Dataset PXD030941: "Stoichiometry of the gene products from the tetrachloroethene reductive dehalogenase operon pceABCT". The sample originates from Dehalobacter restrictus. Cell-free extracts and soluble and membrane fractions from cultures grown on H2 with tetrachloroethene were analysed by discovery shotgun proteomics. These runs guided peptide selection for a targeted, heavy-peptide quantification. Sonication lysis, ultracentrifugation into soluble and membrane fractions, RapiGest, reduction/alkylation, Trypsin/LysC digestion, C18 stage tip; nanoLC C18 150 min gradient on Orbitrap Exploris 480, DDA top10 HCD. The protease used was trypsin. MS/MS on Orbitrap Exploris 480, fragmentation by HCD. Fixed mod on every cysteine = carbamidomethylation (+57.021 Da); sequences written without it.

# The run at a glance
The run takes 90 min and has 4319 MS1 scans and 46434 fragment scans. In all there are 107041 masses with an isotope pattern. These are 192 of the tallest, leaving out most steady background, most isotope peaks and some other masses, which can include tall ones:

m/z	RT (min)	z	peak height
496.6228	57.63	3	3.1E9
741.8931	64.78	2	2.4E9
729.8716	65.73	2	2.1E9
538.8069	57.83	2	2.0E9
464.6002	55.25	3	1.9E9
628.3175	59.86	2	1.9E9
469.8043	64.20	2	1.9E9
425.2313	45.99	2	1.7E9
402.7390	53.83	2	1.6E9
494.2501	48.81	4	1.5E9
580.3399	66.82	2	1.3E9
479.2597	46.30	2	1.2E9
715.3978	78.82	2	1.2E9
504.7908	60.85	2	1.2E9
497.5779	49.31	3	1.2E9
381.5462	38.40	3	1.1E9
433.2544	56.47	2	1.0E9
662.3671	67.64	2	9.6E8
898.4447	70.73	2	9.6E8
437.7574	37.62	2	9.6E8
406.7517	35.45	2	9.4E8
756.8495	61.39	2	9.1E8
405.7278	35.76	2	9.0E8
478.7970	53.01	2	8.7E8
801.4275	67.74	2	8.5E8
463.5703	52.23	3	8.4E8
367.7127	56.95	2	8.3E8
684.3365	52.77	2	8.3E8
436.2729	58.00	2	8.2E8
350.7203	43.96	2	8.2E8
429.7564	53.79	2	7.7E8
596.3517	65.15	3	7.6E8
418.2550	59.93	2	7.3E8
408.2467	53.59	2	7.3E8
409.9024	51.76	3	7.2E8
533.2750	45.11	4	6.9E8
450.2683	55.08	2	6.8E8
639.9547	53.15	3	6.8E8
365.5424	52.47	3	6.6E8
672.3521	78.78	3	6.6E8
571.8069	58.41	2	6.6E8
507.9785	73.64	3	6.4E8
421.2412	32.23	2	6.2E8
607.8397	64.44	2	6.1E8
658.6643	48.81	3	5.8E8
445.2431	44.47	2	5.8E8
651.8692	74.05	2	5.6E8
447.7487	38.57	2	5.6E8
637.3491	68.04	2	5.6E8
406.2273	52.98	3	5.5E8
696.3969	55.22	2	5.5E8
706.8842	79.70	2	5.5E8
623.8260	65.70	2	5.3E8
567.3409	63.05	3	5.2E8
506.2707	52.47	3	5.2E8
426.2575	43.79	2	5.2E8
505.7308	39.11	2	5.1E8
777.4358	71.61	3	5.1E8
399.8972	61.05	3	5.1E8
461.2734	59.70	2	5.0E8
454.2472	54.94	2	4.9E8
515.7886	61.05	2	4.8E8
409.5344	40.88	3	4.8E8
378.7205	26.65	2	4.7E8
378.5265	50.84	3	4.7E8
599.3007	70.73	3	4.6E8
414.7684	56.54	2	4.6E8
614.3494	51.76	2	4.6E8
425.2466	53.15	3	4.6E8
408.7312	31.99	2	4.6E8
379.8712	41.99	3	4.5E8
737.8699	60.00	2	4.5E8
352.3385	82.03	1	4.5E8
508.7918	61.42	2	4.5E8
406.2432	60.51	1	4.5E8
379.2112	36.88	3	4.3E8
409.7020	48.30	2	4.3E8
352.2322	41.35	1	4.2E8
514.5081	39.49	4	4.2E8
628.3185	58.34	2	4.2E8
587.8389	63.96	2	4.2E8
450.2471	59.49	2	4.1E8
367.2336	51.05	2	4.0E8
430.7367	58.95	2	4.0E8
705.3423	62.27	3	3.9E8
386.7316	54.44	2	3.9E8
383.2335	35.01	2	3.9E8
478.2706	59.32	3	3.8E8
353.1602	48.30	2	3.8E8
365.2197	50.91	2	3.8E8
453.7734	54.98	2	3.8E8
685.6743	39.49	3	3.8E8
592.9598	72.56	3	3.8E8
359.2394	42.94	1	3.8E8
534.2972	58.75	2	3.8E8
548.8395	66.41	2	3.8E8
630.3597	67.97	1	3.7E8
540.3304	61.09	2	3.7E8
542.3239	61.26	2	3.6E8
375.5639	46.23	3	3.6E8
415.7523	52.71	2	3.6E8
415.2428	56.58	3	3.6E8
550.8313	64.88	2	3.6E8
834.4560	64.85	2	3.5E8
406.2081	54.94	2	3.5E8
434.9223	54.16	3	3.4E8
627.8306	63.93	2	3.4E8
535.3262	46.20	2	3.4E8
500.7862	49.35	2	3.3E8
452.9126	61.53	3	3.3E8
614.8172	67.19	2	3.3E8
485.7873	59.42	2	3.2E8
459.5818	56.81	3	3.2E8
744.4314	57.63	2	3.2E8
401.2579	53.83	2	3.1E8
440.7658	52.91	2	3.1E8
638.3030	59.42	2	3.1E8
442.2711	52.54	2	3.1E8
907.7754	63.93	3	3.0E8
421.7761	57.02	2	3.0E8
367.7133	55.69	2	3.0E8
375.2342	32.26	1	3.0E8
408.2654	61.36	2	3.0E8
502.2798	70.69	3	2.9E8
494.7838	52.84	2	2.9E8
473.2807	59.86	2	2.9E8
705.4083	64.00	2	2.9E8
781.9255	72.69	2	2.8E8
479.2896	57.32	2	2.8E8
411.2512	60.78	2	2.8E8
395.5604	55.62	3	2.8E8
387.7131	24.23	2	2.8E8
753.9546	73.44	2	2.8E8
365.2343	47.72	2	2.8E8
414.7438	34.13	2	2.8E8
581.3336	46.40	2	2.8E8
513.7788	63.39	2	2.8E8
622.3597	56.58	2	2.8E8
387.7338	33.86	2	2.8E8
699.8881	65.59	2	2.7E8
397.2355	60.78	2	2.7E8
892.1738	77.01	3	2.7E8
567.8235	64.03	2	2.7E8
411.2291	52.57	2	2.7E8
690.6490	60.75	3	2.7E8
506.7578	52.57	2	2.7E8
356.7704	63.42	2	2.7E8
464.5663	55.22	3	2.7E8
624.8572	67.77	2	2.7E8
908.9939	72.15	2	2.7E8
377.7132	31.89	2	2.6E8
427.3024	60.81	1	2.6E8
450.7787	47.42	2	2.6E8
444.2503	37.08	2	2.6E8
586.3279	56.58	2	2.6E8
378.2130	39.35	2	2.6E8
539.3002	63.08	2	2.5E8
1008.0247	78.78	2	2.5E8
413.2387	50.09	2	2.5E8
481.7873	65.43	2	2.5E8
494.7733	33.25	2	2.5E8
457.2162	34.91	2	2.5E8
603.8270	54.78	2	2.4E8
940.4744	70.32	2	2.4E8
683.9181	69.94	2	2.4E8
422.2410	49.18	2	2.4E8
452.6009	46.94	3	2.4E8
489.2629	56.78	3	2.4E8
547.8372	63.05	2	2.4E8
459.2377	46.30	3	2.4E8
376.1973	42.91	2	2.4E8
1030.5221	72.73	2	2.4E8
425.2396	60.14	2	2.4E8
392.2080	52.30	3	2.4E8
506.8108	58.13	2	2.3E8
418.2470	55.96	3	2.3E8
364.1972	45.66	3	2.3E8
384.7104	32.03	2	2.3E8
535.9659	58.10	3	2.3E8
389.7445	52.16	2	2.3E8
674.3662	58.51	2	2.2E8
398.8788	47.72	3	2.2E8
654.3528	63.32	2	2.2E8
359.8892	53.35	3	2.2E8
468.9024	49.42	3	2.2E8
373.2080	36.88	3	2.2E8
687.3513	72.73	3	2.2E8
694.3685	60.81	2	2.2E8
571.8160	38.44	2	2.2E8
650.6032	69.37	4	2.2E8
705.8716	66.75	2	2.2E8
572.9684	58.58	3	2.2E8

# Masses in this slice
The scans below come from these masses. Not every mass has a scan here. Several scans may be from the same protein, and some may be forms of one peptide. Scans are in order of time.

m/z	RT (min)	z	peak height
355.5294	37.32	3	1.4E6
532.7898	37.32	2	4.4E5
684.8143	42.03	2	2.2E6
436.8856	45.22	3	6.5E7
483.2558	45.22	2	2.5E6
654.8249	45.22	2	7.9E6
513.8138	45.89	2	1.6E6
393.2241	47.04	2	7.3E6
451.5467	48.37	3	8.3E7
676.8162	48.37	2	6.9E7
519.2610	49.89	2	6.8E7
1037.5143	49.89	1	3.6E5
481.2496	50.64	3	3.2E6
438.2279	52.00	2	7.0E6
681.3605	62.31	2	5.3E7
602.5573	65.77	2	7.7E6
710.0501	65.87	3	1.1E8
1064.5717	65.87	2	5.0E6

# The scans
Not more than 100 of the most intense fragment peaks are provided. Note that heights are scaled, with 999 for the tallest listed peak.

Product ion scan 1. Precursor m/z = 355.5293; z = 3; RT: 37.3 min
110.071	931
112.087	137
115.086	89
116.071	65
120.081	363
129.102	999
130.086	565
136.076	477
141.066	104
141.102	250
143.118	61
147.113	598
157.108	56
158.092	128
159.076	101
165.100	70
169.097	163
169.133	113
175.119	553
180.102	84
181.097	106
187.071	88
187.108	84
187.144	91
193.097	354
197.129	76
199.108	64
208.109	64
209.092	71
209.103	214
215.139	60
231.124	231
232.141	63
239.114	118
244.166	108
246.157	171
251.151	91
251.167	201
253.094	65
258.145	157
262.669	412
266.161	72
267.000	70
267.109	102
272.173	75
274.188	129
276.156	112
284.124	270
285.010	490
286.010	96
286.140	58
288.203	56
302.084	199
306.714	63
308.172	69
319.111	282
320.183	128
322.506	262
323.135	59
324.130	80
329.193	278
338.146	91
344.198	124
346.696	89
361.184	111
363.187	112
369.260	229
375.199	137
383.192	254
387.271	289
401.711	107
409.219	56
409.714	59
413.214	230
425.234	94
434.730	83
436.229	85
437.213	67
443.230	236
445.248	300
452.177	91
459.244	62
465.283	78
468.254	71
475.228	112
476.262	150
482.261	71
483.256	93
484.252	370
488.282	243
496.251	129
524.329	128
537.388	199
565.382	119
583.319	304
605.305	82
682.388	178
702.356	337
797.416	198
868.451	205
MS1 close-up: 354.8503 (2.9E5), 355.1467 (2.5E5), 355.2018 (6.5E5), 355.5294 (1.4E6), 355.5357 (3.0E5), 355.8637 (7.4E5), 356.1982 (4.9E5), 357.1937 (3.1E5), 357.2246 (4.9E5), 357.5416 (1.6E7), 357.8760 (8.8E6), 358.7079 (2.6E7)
Best candidate: VPADVVAHEK
Confidence: 0.99
Annotated peaks:
- y1-H2O+, 129.102
- immonium H, 110.071
- y1+, 147.113
- y1-NH3+, 130.086
- y4+, 484.252
- y5+, 583.319
- int. PAD, 284.124
- y9+++, 322.506
- b4+, 383.192
- y3+, 413.214
- y8+, 868.451
- y7+, 797.416
- y6+, 682.388
- y2-H2O+, 258.145
- a2+, 169.133
- y2+, 276.156
- y9++, 483.256
- int. AHE, 338.146
- y8++, 434.730
- b2+, 197.129
- b5+, 482.261
- int. VAH, 308.172
- int. VAHE, 437.213
- int. ADV, 286.140

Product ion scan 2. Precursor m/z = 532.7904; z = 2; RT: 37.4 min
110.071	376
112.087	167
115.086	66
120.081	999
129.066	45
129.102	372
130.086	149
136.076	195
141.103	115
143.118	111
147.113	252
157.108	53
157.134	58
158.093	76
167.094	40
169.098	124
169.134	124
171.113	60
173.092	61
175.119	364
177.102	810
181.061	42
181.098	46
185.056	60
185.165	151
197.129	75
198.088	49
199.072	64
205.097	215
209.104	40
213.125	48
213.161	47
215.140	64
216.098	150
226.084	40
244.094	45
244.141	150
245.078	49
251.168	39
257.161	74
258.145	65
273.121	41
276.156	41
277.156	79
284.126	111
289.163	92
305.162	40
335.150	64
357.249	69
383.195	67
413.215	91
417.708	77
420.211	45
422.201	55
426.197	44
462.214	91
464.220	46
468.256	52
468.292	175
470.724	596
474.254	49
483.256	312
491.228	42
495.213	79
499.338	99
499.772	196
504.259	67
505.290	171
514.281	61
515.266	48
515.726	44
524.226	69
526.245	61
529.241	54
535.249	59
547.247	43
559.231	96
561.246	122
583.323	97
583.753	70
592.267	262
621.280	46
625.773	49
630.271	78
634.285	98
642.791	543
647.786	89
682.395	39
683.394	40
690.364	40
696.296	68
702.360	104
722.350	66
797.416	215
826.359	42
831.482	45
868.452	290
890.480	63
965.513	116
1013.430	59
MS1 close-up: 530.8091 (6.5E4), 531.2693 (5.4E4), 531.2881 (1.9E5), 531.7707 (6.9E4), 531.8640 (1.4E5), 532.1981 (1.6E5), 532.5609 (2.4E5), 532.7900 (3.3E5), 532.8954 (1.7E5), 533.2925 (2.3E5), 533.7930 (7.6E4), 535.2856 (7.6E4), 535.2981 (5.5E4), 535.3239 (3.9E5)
Same neutral mass as scan 1, at another charge and at about the same time. Recurring here: scan 1's y1+, y2+, y3+, y5+, y6+, y7+, y8+ and y9++.
Best candidate: VPADVVAHEK
Confidence: 0.99
Annotated peaks:
- immonium H, 110.071
- y1-H2O+, 129.102
- y9++, 483.256
- y8+, 868.452
- y1+, 147.113
- y7+, 797.416
- y1-NH3+, 130.086
- a2+, 169.134
- y9+, 965.513
- y5+, 583.323
- y3+, 413.215
- b2+, 197.129
- b4+, 383.195
- y2-H2O+, 258.145
- y9-H2O++, 474.254
- y2+, 276.156
- y6+, 682.395

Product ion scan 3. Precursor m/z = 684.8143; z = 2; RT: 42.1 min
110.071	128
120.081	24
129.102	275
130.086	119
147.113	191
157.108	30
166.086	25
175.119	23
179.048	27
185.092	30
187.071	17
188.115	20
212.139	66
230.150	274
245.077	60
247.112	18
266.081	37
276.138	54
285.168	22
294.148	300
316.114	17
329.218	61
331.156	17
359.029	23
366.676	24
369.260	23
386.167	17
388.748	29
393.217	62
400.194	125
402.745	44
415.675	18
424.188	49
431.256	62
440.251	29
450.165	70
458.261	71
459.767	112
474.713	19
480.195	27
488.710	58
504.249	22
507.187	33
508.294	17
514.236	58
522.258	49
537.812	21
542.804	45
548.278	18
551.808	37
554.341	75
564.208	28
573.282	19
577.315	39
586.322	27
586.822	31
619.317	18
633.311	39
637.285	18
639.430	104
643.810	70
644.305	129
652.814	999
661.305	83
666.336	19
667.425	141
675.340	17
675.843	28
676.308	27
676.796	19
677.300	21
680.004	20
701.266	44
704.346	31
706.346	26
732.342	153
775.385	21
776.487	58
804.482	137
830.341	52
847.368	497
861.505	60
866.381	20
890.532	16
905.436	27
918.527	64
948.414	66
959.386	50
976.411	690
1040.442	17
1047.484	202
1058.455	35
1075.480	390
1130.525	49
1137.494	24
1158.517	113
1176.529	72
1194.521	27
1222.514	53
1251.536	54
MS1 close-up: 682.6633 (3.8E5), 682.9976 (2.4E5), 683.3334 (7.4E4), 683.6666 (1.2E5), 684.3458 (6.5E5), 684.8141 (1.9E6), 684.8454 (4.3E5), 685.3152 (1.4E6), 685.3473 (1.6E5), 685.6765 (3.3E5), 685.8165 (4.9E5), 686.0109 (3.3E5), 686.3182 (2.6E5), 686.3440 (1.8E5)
Best candidate: RQDNFADEVM[Oxidation]K
Confidence: 0.99
Annotated peaks:
- precursor-CH4SO++, 652.814
- b8+, 976.411
- b7+, 847.368
- b9+, 1075.480
- y2+, 294.148
- y1-H2O+, 129.102
- y2-CH4SO+, 230.150
- a9+, 1047.484
- y1+, 147.113
- b6+, 732.342
- b3+, 400.194
- y1-NH3+, 130.086
- b10-CH4SO+, 1158.517
- b5+, 661.305
- y4-CH4SO+, 458.261
- a8+, 948.414
- y3+, 393.217
- y3-CH4SO+, 329.218
- int. DE, 245.077
- b4+, 514.236
- b8++, 488.710
- y2-H2O+, 276.138
- b10+, 1222.514
- b7-NH3+, 830.341
- b8-NH3+, 959.386
- b7++, 424.188
- y4+, 522.258
- a5+, 633.311
- b9-NH3+, 1058.455
- a6+, 704.346
- y8-CH4SO+, 905.436
- b8-NH3++, 480.195
- b6++, 366.676
- immonium F, 120.081
- y4-H2O+, 504.249
- b2+, 285.168
- y5+, 637.285
- int. VM[Oxidation], 247.112
- b7-NH3++, 415.675
- int. ADE, 316.114
- int. AD, 187.071
- b5++, 331.156
Further peaks fit a co-eluting peptide: RVLGQLHGGPSSCSATGTNR (3+, m/z 685.68): y1+ 175.119, b3+ 369.260, y5+ 548.278, b5+ 554.341, y6+ 619.317, b6+ 667.425, y7+ 706.346, b7+ 804.482, b8+ 861.505, y8+ 866.381, b9+ 918.527, y10+ 1040.442, y11+ 1137.494, y12+ 1194.521, y13+ 1251.536

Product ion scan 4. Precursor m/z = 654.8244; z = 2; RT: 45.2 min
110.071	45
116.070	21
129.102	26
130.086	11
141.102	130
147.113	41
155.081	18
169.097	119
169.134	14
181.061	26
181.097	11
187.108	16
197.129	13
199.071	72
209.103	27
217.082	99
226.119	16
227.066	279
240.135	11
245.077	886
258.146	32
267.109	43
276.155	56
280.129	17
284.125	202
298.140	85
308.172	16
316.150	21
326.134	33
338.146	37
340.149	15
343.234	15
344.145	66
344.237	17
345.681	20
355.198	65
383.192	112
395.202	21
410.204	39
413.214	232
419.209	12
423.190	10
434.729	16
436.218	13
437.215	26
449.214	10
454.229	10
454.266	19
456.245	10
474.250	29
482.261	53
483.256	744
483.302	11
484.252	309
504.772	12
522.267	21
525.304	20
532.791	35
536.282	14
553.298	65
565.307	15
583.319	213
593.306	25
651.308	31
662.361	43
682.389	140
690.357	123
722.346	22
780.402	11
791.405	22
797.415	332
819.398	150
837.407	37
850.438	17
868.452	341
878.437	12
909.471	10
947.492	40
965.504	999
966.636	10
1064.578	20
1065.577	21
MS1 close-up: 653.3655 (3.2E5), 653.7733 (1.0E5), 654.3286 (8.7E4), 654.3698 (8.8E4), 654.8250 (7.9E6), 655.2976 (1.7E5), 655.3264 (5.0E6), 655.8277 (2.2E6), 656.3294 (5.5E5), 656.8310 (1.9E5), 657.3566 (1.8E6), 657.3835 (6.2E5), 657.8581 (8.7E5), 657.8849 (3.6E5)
Compared with scan 2, the neutral mass is about 244.07 Da heavier. Recurring here: scan 2's y2+, y3+, y5+, y6+, y7+, y8+, y9+ and y9++.
Best candidate: EDVPADVVAHEK
Confidence: 0.99
Annotated peaks:
- y9+, 965.504
- b2+, 245.077
- y9++, 483.256
- y8+, 868.452
- y7+, 797.415
- y4+, 484.252
- b2-H2O+, 227.066
- y3+, 413.214
- y5+, 583.319
- int. PAD, 284.125
- y6+, 682.389
- int. PA-CO, 141.102
- int. PA, 169.097
- int. DVPA, 383.192
- a2+, 217.082
- b3+, 344.145
- int. PADVVA, 553.298
- y2+, 276.155
- int. PADVV, 482.261
- immonium H, 110.071
- int. HE, 267.109
- y1+, 147.113
- y9-H2O+, 947.492
- int. AHE, 338.146
- y10++, 532.791
- b3-H2O+, 326.134
- y2-H2O+, 258.146
- y9-H2O++, 474.250
- int. AH, 209.103
- y1-H2O+, 129.102
- int. VAHE, 437.215
- y10+ M+1, 1065.577
- y3-H2O+, 395.202
- a3+, 316.150
- y10+, 1064.578
- y8-H2O+, 850.438
- int. VAH, 308.172
- y8++, 434.729
- y5-H2O+, 565.307
- int. VP-CO, 169.134
- int. VP, 197.129
- y1-NH3+, 130.086
- b4-H2O+, 423.190

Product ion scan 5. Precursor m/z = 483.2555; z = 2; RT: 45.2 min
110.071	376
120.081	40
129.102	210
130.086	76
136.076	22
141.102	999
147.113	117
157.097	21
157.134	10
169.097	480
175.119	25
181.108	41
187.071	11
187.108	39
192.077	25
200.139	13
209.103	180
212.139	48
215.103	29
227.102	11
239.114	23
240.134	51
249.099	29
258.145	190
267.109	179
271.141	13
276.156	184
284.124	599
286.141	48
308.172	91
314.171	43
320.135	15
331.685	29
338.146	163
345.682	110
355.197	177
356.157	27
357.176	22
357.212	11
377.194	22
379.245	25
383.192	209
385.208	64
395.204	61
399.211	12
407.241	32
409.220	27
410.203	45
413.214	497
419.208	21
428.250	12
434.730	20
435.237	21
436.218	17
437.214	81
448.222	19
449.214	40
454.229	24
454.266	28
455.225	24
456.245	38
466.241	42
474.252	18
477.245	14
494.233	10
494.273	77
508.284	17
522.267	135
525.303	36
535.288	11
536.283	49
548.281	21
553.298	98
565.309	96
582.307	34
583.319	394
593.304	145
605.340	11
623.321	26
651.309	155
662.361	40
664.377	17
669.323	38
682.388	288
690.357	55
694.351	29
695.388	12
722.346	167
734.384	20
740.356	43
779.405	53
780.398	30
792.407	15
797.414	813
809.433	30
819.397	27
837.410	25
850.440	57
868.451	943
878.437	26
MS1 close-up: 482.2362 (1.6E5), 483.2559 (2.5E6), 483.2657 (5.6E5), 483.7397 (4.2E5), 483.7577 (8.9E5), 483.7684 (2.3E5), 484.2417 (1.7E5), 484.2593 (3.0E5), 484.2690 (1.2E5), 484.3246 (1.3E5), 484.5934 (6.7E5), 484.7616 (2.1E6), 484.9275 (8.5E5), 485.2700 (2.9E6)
Compared with scan 1, this peptide measures about 99.07 Da lighter. Recurring here: that scan's y1+, y2+, y3+, y5+, y6+, y7+, y8+ and y8++. Moved by the same mass: that scan's b4+ to 284.124 (b3+ here), b5+ to 383.192 (b4+ here).
Best candidate: PADVVAHEK
Confidence: 0.95
Annotated peaks:
- a2+, 141.102
- y8+, 868.451
- y7+, 797.414
- b3+, 284.124
- y3+, 413.214
- b2+, 169.097
- y5+, 583.319
- immonium H, 110.071
- y6+, 682.388
- y1-H2O+, 129.102
- b4+, 383.192
- y2-H2O+, 258.145
- y2+, 276.156
- int. AH, 209.103
- int. HE, 267.109
- a4+, 355.197
- int. AHE, 338.146
- y1+, 147.113
- b7++, 345.682
- b6+, 553.298
- y5-H2O+, 565.309
- int. VAH, 308.172
- int. VAHE, 437.214
- y1-NH3+, 130.086
- int. ADVV, 385.208
- y3-H2O+, 395.204
- y8-H2O+, 850.440
- b7+, 690.357
- y7-H2O+, 779.405
- int. ADV, 286.141
- b8++, 410.203
- int. DVV, 314.171
- y4-H2O+, 466.241
- int. AH-CO, 181.108
- a7+, 662.361
- int. DV-CO, 187.108
- a6+, 525.303
- int. VVAH, 407.241
- int. DV, 215.103
- int. HE-H2O, 249.099
- b8+, 819.397
- int. HE-CO, 239.114
- y8++, 434.730
- precursor-H2O++, 474.252
- y6-H2O+, 664.377
- int. AHE-H2O, 320.135
- y7++, 399.211
- int. AD, 187.071
- b6-H2O+, 535.288

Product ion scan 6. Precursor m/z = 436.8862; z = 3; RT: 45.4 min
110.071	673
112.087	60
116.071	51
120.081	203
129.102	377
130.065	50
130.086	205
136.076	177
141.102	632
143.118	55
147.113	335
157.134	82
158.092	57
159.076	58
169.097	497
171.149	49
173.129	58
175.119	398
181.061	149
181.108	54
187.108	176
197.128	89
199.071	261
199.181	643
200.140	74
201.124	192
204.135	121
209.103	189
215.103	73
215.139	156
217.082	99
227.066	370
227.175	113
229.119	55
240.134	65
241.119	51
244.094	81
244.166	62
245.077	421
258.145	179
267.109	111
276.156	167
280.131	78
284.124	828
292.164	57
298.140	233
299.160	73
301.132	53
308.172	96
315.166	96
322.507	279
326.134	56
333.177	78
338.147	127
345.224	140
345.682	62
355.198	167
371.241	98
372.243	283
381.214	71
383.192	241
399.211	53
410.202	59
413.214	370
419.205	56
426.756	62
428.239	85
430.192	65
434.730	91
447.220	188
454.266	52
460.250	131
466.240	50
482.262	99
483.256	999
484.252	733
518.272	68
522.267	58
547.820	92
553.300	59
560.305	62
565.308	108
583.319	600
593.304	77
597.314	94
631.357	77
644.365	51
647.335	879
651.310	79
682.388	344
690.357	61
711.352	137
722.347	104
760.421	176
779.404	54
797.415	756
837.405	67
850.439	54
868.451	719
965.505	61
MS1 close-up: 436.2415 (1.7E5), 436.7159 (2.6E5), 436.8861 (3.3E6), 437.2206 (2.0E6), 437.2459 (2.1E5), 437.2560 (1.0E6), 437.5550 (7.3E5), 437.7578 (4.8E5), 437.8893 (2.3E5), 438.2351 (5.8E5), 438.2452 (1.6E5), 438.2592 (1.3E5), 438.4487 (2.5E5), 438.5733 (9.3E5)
The same neutral mass as scan 4, in a different charge state and at about the same time. The peaks in common include that scan's y4+, y5+, y6+, y7+, y8+, y8++, y9+ and y9++.
Best candidate: EDVPADVVAHEK
Confidence: 0.99
Annotated peaks:
- y9++, 483.256
- int. PAD, 284.124
- y7+, 797.415
- y4+, 484.252
- y8+, 868.451
- immonium H, 110.071
- y5+, 583.319
- b2+, 245.077
- y1-H2O+, 129.102
- y3+, 413.214
- b2-H2O+, 227.066
- y6+, 682.388
- y1+, 147.113
- y9+++, 322.507
- int. DVPA, 383.192
- y1-NH3+, 130.086
- y2-H2O+, 258.145
- y2+, 276.156
- int. AHE, 338.147
- y5-H2O+, 565.308
- a2+, 217.082
- int. PADVV, 482.262
- int. VAH, 308.172
- y8++, 434.730
- y9+, 965.505
- int. PADVVA, 553.300
- y5++, 292.164
- b3-H2O+, 326.134
- y7-H2O+, 779.404
- y8-H2O+, 850.439
- y7++, 399.211
- y4-H2O+, 466.240

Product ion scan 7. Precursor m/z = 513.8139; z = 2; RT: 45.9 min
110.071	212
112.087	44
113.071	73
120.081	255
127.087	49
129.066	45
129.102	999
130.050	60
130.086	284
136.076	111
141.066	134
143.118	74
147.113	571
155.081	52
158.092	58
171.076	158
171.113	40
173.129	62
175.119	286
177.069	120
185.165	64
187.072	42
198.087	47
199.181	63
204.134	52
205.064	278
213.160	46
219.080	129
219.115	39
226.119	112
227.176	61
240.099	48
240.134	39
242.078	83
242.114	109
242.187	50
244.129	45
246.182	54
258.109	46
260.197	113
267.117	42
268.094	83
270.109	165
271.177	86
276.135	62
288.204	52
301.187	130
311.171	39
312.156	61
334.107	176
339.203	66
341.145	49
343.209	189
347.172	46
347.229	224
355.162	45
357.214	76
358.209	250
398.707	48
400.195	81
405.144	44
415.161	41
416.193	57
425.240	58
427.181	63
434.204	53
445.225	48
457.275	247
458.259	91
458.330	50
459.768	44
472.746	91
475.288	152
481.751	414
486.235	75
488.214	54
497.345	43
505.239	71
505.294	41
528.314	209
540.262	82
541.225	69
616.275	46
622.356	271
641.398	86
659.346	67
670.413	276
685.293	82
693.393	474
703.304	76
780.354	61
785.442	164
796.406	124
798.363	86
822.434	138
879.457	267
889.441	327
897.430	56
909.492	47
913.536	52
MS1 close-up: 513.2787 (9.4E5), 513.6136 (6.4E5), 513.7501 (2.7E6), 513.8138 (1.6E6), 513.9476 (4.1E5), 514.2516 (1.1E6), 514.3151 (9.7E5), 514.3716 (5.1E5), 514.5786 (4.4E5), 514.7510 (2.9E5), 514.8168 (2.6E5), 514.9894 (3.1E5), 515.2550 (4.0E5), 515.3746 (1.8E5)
Best candidate: IKDPDVLVK
Confidence: 0.99
Annotated peaks:
- y1-H2O+, 129.102
- y1+, 147.113
- y1-NH3+, 130.086
- y6+, 670.413
- y8++, 457.275
- y7+, 785.442
- b3+, 357.214
- b3-H2O+, 339.203
- y2+, 246.182
- y8+, 913.536
- b2+, 242.187
- y4+, 458.330

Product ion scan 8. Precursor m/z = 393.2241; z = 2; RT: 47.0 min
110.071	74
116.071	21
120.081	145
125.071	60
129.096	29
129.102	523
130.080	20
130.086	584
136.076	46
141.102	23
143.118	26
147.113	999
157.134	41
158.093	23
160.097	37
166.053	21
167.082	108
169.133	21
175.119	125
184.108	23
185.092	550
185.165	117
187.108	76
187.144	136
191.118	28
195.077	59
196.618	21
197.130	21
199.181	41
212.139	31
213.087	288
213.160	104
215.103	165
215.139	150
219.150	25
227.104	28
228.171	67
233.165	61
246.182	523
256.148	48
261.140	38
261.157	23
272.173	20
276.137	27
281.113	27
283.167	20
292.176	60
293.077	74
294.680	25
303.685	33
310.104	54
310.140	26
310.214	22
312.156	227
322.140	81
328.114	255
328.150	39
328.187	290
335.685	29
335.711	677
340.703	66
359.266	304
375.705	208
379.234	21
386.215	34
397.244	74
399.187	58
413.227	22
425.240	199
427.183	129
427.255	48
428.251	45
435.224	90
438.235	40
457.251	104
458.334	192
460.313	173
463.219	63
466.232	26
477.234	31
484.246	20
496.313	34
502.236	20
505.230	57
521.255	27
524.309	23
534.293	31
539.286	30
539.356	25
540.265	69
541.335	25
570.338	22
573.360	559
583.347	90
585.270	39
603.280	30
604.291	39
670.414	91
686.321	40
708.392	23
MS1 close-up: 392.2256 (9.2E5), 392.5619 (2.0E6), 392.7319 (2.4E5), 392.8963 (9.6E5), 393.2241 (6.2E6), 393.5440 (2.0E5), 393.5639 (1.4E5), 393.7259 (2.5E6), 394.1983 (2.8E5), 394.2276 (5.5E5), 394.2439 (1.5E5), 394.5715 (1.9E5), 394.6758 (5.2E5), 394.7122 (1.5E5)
Relative to scan 7, the neutral mass is about 241.18 Da lighter. Recurring here: that scan's y1+, y2+, y4+ and y6+.
Best candidate: DPDVLVK
Confidence: 0.99
Annotated peaks:
- y1+, 147.113
- y6++, 335.711
- y1-NH3+, 130.086
- y5+, 573.360
- a2+, 185.092
- y1-H2O+, 129.102
- y2+, 246.182
- y3+, 359.266
- int. DVL, 328.187
- b2+, 213.087
- b3+, 328.114
- int. PDV, 312.156
- int. PDVL, 425.240
- y4+, 458.334
- int. DV, 215.103
- b4+, 427.183
- int. VL-CO, 185.165
- int. VL, 213.160
- y6+, 670.414
- int. DV-CO, 187.108
- b5+, 540.265
- y2-H2O+, 228.171
- b2-H2O+, 195.077
- a4+, 399.187
- b3-H2O+, 310.104
- int. DVLV, 427.255
- int. PDVLV, 524.309

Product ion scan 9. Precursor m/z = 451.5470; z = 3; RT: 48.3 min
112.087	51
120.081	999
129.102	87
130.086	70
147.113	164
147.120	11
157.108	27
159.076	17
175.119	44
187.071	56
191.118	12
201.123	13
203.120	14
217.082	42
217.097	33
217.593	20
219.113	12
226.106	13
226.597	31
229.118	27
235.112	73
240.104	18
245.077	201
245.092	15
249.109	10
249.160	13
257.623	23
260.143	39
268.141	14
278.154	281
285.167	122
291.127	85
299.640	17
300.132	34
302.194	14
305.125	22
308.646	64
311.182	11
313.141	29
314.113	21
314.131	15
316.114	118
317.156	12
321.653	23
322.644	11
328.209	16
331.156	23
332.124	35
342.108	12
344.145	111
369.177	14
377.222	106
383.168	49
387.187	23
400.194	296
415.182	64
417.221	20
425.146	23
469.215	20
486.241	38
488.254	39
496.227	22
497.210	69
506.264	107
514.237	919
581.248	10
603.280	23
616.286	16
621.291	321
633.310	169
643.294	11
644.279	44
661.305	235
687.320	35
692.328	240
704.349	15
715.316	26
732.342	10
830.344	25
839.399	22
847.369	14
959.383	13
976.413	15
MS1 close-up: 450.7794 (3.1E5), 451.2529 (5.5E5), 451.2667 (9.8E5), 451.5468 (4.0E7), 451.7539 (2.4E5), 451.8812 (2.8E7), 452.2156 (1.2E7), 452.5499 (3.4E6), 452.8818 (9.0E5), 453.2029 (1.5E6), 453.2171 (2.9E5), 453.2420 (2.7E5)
Relative to scan 3, the neutral mass is about 15.99 Da lighter. The peaks in common include scan 3's b3+, b4+, b5+, b5++, b6+, b7+, b8+ and y1+. Shifted by that mass: that scan's y2+ to 278.154, y3+ to 377.222, y4+ to 506.264, y5+ to 621.291.
Best candidate: RQDNFADEVMK
Confidence: 0.99
Annotated peaks:
- immonium F, 120.081
- b4+, 514.237
- y5+, 621.291
- b3+, 400.194
- y2+, 278.154
- y6+, 692.328
- b5+, 661.305
- int. DE, 245.077
- a5+, 633.310
- y1+, 147.113
- b2+, 285.167
- int. ADE, 316.114
- int. DEV, 344.145
- y4+, 506.264
- y3+, 377.222
- y1-H2O+, 129.102
- y1-NH3+, 130.086
- b4-NH3+, 497.210
- b7-H2O++, 415.182
- int. AD, 187.071
- immonium R-NH3, 112.087
- b3-NH3+, 383.168
- b5-NH3+, 644.279
- int. DE-CO, 217.082
- y4-H2O+, 488.254
- y2-H2O+, 260.143
- a4+, 486.241
- int. EV, 229.118
- b6-NH3+, 715.316
- b7-NH3+, 830.344
- b5++, 331.156
- y5-H2O+, 603.280
- b4++, 257.623
- b4-H2O+, 496.227
- y7+, 839.399
- int. AD-CO, 159.076
- b8+, 976.413
- a6+, 704.349
- b2-NH3+, 268.141
- b7+, 847.369
- int. EV-CO, 201.123
- b8-NH3+, 959.383
- int. FA, 219.113
- int. FA-CO, 191.118
- b5-H2O+, 643.294
- b5-NH3++, 322.644
- b6+, 732.342
- b4-NH3++, 249.109

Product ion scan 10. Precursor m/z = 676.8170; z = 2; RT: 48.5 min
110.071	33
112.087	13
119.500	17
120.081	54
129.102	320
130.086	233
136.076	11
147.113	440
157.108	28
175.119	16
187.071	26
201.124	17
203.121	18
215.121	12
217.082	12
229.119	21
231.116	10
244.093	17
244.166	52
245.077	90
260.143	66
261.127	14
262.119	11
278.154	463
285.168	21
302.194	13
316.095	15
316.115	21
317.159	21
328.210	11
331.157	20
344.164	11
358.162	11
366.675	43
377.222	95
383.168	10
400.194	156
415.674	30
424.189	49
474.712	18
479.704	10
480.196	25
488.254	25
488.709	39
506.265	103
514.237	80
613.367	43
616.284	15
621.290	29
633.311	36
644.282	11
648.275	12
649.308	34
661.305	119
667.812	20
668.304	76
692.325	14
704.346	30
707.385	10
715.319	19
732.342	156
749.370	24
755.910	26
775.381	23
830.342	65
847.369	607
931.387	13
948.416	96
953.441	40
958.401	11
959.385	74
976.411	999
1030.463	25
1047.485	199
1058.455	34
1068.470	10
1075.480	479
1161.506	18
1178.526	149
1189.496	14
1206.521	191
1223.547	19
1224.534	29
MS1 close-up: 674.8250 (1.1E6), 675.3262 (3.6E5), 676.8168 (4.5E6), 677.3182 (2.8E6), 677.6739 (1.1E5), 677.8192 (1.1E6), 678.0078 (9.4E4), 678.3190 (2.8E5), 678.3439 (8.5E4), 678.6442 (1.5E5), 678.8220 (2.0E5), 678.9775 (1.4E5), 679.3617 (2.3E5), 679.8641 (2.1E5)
The same neutral mass as scan 9, in a different charge state and at about the same time. Recurring here: scan 9's b7+, b8+, y1+, y2+, y3+, y4+, y5+ and y6+.
Best candidate: RQDNFADEVMK
Confidence: 0.99
Annotated peaks:
- b8+, 976.411
- b7+, 847.369
- b9+, 1075.480
- y2+, 278.154
- y1+, 147.113
- y1-H2O+, 129.102
- y1-NH3+, 130.086
- a9+, 1047.485
- b10+, 1206.521
- b3+, 400.194
- b6+, 732.342
- a10+, 1178.526
- b5+, 661.305
- y4+, 506.265
- a8+, 948.416
- y3+, 377.222
- int. DE, 245.077
- b4+, 514.237
- precursor-NH3++, 668.304
- b8-NH3+, 959.385
- y2-H2O+, 260.143
- b7-NH3+, 830.342
- immonium F, 120.081
- b7++, 424.189
- b6++, 366.675
- y8+, 953.441
- b8++, 488.709
- a5+, 633.311
- b9-NH3+, 1058.455
- a6+, 704.346
- b7-NH3++, 415.674
- y5+, 621.290
- int. AD, 187.071
- b8-NH3++, 480.196
- y4-H2O+, 488.254
- b2+, 285.168
- int. ADE, 316.115
- int. EV, 229.119
- b5++, 331.157
- precursor-H2O++, 667.812
- b6-NH3+, 715.319
- int. VM-CO, 203.121
- int. EV-CO, 201.124
- int. QD, 244.093
- y6+, 692.325
- b10-NH3+, 1189.496
- y2-NH3+, 261.127
- immonium R-NH3, 112.087
- int. DE-CO, 217.082
- b6-NH3++, 358.162
- b5-NH3+, 644.282
- int. NF, 262.119
- b8-H2O+, 958.401
- b3-NH3+, 383.168
- y9+, 1068.470
- int. VM, 231.116
- b8-H2O++, 479.704

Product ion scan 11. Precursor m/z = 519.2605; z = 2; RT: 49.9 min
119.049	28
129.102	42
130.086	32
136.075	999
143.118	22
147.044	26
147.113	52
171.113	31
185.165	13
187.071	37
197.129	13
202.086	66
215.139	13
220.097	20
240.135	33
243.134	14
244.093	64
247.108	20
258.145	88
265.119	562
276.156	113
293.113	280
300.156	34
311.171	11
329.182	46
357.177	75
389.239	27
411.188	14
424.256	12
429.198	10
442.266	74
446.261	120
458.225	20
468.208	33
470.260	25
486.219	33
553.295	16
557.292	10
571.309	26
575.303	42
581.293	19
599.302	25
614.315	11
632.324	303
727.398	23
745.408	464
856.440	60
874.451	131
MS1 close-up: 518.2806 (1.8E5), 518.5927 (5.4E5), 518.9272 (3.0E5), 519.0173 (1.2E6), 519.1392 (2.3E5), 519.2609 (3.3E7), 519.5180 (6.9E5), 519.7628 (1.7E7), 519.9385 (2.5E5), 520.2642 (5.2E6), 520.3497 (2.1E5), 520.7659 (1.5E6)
Best candidate: YELGEGIEK
Confidence: 0.99
Annotated peaks:
- immonium Y, 136.075
- a2+, 265.119
- y7+, 745.408
- y6+, 632.324
- b2+, 293.113
- y8+, 874.451
- y4+, 446.261
- y2+, 276.156
- y2-H2O+, 258.145
- int. LGEG, 357.177
- int. GEG, 244.093
- y8-H2O+, 856.440
- y1+, 147.113
- y1-H2O+, 129.102
- y5+, 575.303
- int. GE, 187.071
- int. ELG, 300.156
- y1-NH3+, 130.086
- int. LG, 171.113
- y3+, 389.239
- y7-H2O+, 727.398
- int. LG-CO, 143.118
- int. EL, 243.134
- int. EL-CO, 215.139
- y6-H2O+, 614.315
- y5-H2O+, 557.292
- int. ELGE, 429.198

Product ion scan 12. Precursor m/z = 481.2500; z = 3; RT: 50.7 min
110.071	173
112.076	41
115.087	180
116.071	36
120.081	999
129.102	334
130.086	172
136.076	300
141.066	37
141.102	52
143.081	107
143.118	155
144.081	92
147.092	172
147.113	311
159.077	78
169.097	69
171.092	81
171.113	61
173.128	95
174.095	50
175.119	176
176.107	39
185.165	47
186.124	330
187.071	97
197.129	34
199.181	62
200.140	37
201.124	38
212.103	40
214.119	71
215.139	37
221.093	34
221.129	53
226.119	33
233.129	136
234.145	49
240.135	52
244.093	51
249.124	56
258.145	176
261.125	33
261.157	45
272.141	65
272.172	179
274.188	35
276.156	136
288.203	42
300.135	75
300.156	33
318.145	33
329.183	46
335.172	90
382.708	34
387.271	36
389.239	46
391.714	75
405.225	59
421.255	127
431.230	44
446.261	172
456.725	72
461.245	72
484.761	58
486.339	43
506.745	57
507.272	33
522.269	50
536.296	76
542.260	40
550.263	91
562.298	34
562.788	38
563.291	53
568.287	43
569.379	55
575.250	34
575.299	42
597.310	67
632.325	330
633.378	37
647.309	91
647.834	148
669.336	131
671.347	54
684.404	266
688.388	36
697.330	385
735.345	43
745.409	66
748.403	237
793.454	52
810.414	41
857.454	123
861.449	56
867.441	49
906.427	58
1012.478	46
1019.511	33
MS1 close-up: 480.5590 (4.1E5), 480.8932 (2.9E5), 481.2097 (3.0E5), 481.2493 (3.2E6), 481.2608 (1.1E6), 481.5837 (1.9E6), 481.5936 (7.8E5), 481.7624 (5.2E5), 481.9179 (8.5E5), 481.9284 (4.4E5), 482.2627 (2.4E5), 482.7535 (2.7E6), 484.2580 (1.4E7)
Compared with scan 11, the neutral mass is about 404.22 Da heavier. The peaks in common include scan 11's y1+, y2+, y3+, y4+, y5+, y6+ and y7+. Shifted by that mass: that scan's b2+ to 697.330 (b5+ here).
Best candidate: FTRYELGEGIEK
Confidence: 0.99
Annotated peaks:
- immonium F, 120.081
- b5+, 697.330
- y1-H2O+, 129.102
- y6+, 632.325
- y1+, 147.113
- immonium Y, 136.076
- y2-H2O+, 258.145
- y1-NH3+, 130.086
- y4+, 446.261
- y11++, 647.834
- y2+, 276.156
- a5+, 669.336
- int. TRYE, 550.263
- y10++, 597.310
- y7+, 745.409
- b3+, 405.225
- b2+, 249.124
- a2+, 221.129
- int. GEG, 244.093
- b7+, 867.441
- y3+, 389.239
- b4+, 568.287
- y5+, 575.299
- b6+, 810.414
- int. RYEL, 562.298
- y9-H2O+, 1019.511
- int. ELG, 300.156
Further peaks fit a co-eluting peptide: NVDM[Oxidation]VVIR (2+, m/z 481.26): y1+ 175.119, b2+ 214.119, y2+ 288.203, y3+ 387.271, y4+ 486.339, b5+ 575.250, y5+ 633.378, y6+ 748.403

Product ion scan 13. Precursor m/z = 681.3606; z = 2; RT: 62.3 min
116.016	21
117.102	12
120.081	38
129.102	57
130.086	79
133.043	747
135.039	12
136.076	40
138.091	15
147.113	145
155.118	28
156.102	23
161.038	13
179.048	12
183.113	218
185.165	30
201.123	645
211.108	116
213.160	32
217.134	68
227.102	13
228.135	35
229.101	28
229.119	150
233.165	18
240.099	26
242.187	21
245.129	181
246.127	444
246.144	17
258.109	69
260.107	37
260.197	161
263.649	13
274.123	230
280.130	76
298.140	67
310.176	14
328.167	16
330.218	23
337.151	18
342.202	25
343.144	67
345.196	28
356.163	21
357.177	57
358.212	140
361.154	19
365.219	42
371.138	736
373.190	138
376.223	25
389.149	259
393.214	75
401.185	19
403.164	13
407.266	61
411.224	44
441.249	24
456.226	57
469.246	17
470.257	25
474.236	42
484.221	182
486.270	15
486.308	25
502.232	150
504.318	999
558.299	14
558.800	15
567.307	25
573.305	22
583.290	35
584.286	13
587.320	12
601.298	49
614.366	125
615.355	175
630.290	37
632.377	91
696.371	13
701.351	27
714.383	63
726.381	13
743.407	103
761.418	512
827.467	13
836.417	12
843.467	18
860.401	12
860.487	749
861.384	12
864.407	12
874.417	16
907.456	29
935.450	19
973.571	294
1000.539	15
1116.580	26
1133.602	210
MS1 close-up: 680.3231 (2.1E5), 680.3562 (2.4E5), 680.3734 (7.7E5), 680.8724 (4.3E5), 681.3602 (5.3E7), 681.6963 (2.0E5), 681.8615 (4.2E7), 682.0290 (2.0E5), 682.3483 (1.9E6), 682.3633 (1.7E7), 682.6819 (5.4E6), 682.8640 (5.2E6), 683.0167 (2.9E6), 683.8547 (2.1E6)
Best candidate: EVCLVEQPFIK
Confidence: 0.99
Annotated peaks:
- y4+, 504.318
- y7+, 860.487
- immonium C(cam), 133.043
- b3-H2O+, 371.138
- a2+, 201.123
- y6+, 761.418
- int. CL-CO, 246.127
- y8+, 973.571
- b3+, 389.149
- int. CL, 274.123
- y9+, 1133.602
- b4-H2O+, 484.221
- int. PF, 245.129
- y5-NH3+, 615.355
- y2+, 260.197
- b2+, 229.119
- b4+, 502.232
- y1+, 147.113
- int. PFI, 358.212
- int. VCL, 373.190
- b2-H2O+, 211.108
- y6-H2O+, 743.407
- y5+, 632.377
- y1-NH3+, 130.086
- int. EQ, 258.109
- int. PF-CO, 217.134
- y3+, 407.266
- y1-H2O+, 129.102
- int. VEQ, 357.177
- b5+, 601.298
- a4+, 474.236
- immonium F, 120.081
- int. VC, 260.107
- b5-H2O+, 583.290
- int. LV, 213.160
- int. LV-CO, 185.165
- int. EQ-H2O, 240.099
- y9-NH3+, 1116.580
- int. LVE, 342.202
- y4-H2O+, 486.308
- y9++, 567.307
- int. LVEQ, 470.257
- a5+, 573.305
- y2-H2O+, 242.187
- a3+, 361.154
- y7-NH3+, 843.467
- int. QPFI, 486.270
- y9-H2O++ M+1, 558.800
- y9-H2O++, 558.299

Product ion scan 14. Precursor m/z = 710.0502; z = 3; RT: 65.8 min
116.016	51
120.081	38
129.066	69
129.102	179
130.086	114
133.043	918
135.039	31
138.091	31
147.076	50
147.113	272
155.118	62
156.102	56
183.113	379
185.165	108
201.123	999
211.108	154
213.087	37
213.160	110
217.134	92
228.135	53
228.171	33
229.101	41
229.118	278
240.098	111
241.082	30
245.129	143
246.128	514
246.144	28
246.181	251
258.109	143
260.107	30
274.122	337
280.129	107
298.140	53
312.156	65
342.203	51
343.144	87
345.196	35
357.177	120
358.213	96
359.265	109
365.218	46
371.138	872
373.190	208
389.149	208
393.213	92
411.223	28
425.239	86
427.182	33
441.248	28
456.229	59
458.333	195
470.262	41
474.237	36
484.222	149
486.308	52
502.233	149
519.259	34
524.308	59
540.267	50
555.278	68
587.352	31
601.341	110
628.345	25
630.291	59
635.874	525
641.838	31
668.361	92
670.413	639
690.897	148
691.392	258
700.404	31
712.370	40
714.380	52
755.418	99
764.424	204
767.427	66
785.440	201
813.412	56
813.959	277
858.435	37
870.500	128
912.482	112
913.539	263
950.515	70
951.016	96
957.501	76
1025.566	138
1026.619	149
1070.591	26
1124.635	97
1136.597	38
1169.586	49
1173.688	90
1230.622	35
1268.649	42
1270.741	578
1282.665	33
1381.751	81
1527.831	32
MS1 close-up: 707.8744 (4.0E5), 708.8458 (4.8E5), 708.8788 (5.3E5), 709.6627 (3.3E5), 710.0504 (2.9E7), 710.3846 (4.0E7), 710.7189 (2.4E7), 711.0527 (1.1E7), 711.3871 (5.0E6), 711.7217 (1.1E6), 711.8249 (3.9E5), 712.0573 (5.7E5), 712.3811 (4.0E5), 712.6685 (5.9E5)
Against scan 13, this peptide measures about 766.42 Da heavier. Recurring here: scan 13's b2+, b3+, b4+ and y1+. Shifted by that mass, divided by the ion's charge: that scan's y2+ to 1026.619 (y9+ here), y3+ to 1173.688 (y10+ here), y4+ to 1270.741 (y11+ here), y6+ to 1527.831 (y13+ here), y9++ to 950.515 (y16++ here).
Best candidate: EVCLVEQPFIKDPDVLVK
Confidence: 0.99
Annotated peaks:
- a2+, 201.123
- immonium C(cam), 133.043
- b3-H2O+, 371.138
- y6+, 670.413
- y11+, 1270.741
- y11++, 635.874
- int. CL-CO, 246.128
- int. CL, 274.122
- b2+, 229.118
- y14++, 813.959
- y1+, 147.113
- y8+, 913.539
- y12-NH3++, 691.392
- y2+, 246.181
- int. VCL, 373.190
- b3+, 389.149
- y13++, 764.424
- y7+, 785.440
- y4+, 458.333
- y1-H2O+, 129.102
- b2-H2O+, 211.108
- b4+, 502.233
- y9+, 1026.619
- b4-H2O+, 484.222
- y12-H2O++, 690.897
- int. PF, 245.129
- int. EQ, 258.109
- y15++, 870.500
- int. VEQ, 357.177
- y1-NH3+, 130.086
- int. EQ-H2O, 240.098
- int. LV, 213.160
- y3+, 359.265
- int. LV-CO, 185.165
- y13-H2O++, 755.418
- int. PFI, 358.213
- y16++ M+1, 951.016
- int. PF-CO, 217.134
- y10+, 1173.688
- int. PDVL, 425.239
- y16++, 950.515
- y7-H2O+, 767.427
- int. PDV, 312.156
- int. PDVLV, 524.308
- int. PFIK, 486.308
- int. LVE, 342.203
- int. LVEQ, 470.262
- immonium F, 120.081
- int. DP, 213.087
- a4+, 474.237
- y2-H2O+, 228.171
- int. DPDV, 427.182
- y13+, 1527.831
- y10++, 587.352
- int. VC, 260.107

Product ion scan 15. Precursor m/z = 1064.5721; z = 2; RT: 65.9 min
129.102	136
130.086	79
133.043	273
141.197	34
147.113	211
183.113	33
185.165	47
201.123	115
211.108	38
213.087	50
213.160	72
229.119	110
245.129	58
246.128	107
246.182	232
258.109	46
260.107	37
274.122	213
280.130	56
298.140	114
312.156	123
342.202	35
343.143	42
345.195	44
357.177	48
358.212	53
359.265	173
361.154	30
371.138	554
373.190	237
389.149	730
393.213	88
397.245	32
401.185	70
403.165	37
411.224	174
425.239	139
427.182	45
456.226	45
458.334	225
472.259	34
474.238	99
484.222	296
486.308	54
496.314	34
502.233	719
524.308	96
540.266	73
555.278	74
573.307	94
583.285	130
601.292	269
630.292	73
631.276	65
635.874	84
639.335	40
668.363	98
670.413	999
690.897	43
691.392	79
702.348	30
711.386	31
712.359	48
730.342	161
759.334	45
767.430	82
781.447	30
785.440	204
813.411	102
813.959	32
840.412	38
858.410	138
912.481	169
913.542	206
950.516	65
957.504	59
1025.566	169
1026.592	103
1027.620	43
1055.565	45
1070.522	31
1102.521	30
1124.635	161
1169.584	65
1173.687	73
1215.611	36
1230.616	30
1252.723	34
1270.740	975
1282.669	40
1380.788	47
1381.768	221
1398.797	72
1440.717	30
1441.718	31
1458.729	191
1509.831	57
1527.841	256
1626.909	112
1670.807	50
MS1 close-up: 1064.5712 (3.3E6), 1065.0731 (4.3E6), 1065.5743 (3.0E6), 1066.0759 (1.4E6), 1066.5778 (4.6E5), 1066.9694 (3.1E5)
The same neutral mass as scan 14, at another charge and at about the same time. Shared peaks include that scan's y7+, y8+, y10+, y11+, y11++, y13+, y14++ and y16++.
Best candidate: EVCLVEQPFIKDPDVLVK
Confidence: 0.99
Annotated peaks:
- y6+, 670.413
- y11+, 1270.740
- b3+, 389.149
- b4+, 502.233
- b3-H2O+, 371.138
- b4-H2O+, 484.222
- immonium C(cam), 133.043
- y13+, 1527.841
- int. VCL, 373.190
- y2+, 246.182
- y4+, 458.334
- y12-NH3+, 1381.768
- int. CL, 274.122
- y1+, 147.113
- y8+, 913.542
- y7+, 785.440
- b12+, 1458.729
- y3+, 359.265
- b6+, 730.342
- int. PDVL, 425.239
- b7+, 858.410
- y1-H2O+, 129.102
- b5-H2O+, 583.285
- int. PDV, 312.156
- a2+, 201.123
- y14+, 1626.909
- b2+, 229.119
- int. CL-CO, 246.128
- a4+, 474.238
- int. PDVLV, 524.308
- y11++, 635.874
- y7-H2O+, 767.430
- y12-NH3++, 691.392
- y1-NH3+, 130.086
- y10+, 1173.687
- y12+, 1398.797
- int. LV, 213.160
- y16++, 950.516
- int. PF, 245.129
- y13-H2O+, 1509.831
- int. PFIK, 486.308
- int. PFI, 358.212
- b14+, 1670.807
- int. DP, 213.087
- int. VEQ, 357.177
- y12-H2O+, 1380.788
- int. LV-CO, 185.165
- int. EQ, 258.109
- precursor-H2O++, 1055.565
- int. DPDV, 427.182
- y12-H2O++, 690.897
- b2-H2O+, 211.108
- int. VC, 260.107
- b10+, 1215.611
- int. LVE, 342.202
- y11-H2O+, 1252.723
- int. VCLV, 472.259
- y14++, 813.959
- b12-H2O+ M+1, 1441.718
- a3+, 361.154
- a6+, 702.348
- b12-H2O+, 1440.717
- b9+, 1102.521

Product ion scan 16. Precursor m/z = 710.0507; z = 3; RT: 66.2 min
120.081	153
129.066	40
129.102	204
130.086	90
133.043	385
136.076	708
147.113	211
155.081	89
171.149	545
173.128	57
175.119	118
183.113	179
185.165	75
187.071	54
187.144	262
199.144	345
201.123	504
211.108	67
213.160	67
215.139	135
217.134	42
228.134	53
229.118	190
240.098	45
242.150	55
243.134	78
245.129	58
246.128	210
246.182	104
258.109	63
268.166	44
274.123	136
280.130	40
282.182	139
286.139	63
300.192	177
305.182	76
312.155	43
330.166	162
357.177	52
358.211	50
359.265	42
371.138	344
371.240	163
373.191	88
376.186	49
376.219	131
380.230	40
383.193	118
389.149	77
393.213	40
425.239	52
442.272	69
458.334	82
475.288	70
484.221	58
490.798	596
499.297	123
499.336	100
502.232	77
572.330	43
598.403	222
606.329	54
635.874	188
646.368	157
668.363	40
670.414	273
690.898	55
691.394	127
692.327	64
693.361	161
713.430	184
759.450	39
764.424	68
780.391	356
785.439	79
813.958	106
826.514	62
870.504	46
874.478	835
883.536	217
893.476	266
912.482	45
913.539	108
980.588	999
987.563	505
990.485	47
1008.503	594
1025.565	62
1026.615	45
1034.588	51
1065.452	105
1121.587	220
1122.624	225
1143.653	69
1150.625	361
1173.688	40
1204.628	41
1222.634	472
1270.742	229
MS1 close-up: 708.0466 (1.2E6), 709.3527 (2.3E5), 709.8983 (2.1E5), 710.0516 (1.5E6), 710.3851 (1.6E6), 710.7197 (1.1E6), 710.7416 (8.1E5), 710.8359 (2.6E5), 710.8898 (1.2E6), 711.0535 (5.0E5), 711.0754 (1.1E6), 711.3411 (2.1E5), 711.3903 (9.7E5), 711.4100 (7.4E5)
The same neutral mass as scan 15, at another charge and at about the same time. Recurring here: scan 15's y4+, y6+, y7+, y8+, y10+, y11+, y11++ and y14++.
Best candidate: EVCLVEQPFIKDPDVLVK
Confidence: 0.99
Annotated peaks:
- a2+, 201.123
- immonium C(cam), 133.043
- b3-H2O+, 371.138
- y6+, 670.414
- y11+, 1270.742
- y1+, 147.113
- y1-H2O+, 129.102
- b2+, 229.118
- y11++, 635.874
- immonium F, 120.081
- y12-NH3++, 691.394
- y8+, 913.539
- y14++, 813.958
- y2+, 246.182
- y1-NH3+, 130.086
- int. VCL, 373.191
- y4+, 458.334
- y7+, 785.439
- b3+, 389.149
- b4+, 502.232
- y13++, 764.424
- b2-H2O+, 211.108
- b4-H2O+, 484.221
- y12-H2O++, 690.898
- int. VEQ, 357.177
- int. PDVL, 425.239
- int. PFI, 358.211
- y15++, 870.504
- y9+, 1026.615
- int. PDV, 312.155
- y3+, 359.265
- y10+, 1173.688
Further peaks fit a co-eluting peptide: RTIQFLDLYPGLDVKPVR (3+, m/z 710.74): y1+ 175.119, b3+ 371.240, b4+ 499.297, y4+ 499.336, y5+ 598.403, b5+ 646.368, y6+ 713.430, b6+ 759.450, y7+ 826.514, b7+ 874.478, y8+ 883.536, y9+ 980.588, b8+ 987.563, y10+ 1143.653, b9+ 1150.625

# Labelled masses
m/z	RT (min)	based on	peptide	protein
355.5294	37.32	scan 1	VPADVVAHEK	tsf
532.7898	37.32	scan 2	VPADVVAHEK	tsf
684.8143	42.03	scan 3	RQDNFADEVM[Oxidation]K	tsf
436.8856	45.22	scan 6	EDVPADVVAHEK	tsf
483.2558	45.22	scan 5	PADVVAHEK	tsf
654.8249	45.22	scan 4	EDVPADVVAHEK	tsf
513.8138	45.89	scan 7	IKDPDVLVK	tsf
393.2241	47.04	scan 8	DPDVLVK	tsf
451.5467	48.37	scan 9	RQDNFADEVMK	tsf
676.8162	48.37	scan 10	RQDNFADEVMK	tsf
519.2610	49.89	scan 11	YELGEGIEK	tsf
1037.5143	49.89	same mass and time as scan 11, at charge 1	YELGEGIEK	tsf
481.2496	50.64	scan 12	FTRYELGEGIEK	tsf
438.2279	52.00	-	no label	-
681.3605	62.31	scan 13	EVCLVEQPFIK	tsf
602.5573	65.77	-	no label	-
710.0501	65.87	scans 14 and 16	EVCLVEQPFIKDPDVLVK	tsf
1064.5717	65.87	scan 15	EVCLVEQPFIKDPDVLVK	tsf

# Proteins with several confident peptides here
- Scans 1, 2, 3, 4, 5, 6, 7, 8, 9, 10, 11, 12, 13, 14, 15 and 16: 10 peptides of Elongation factor Ts (tsf, A0A857DHD2). These scans cover residues 113-124, 155-172 and 191-213 of its 217 residues.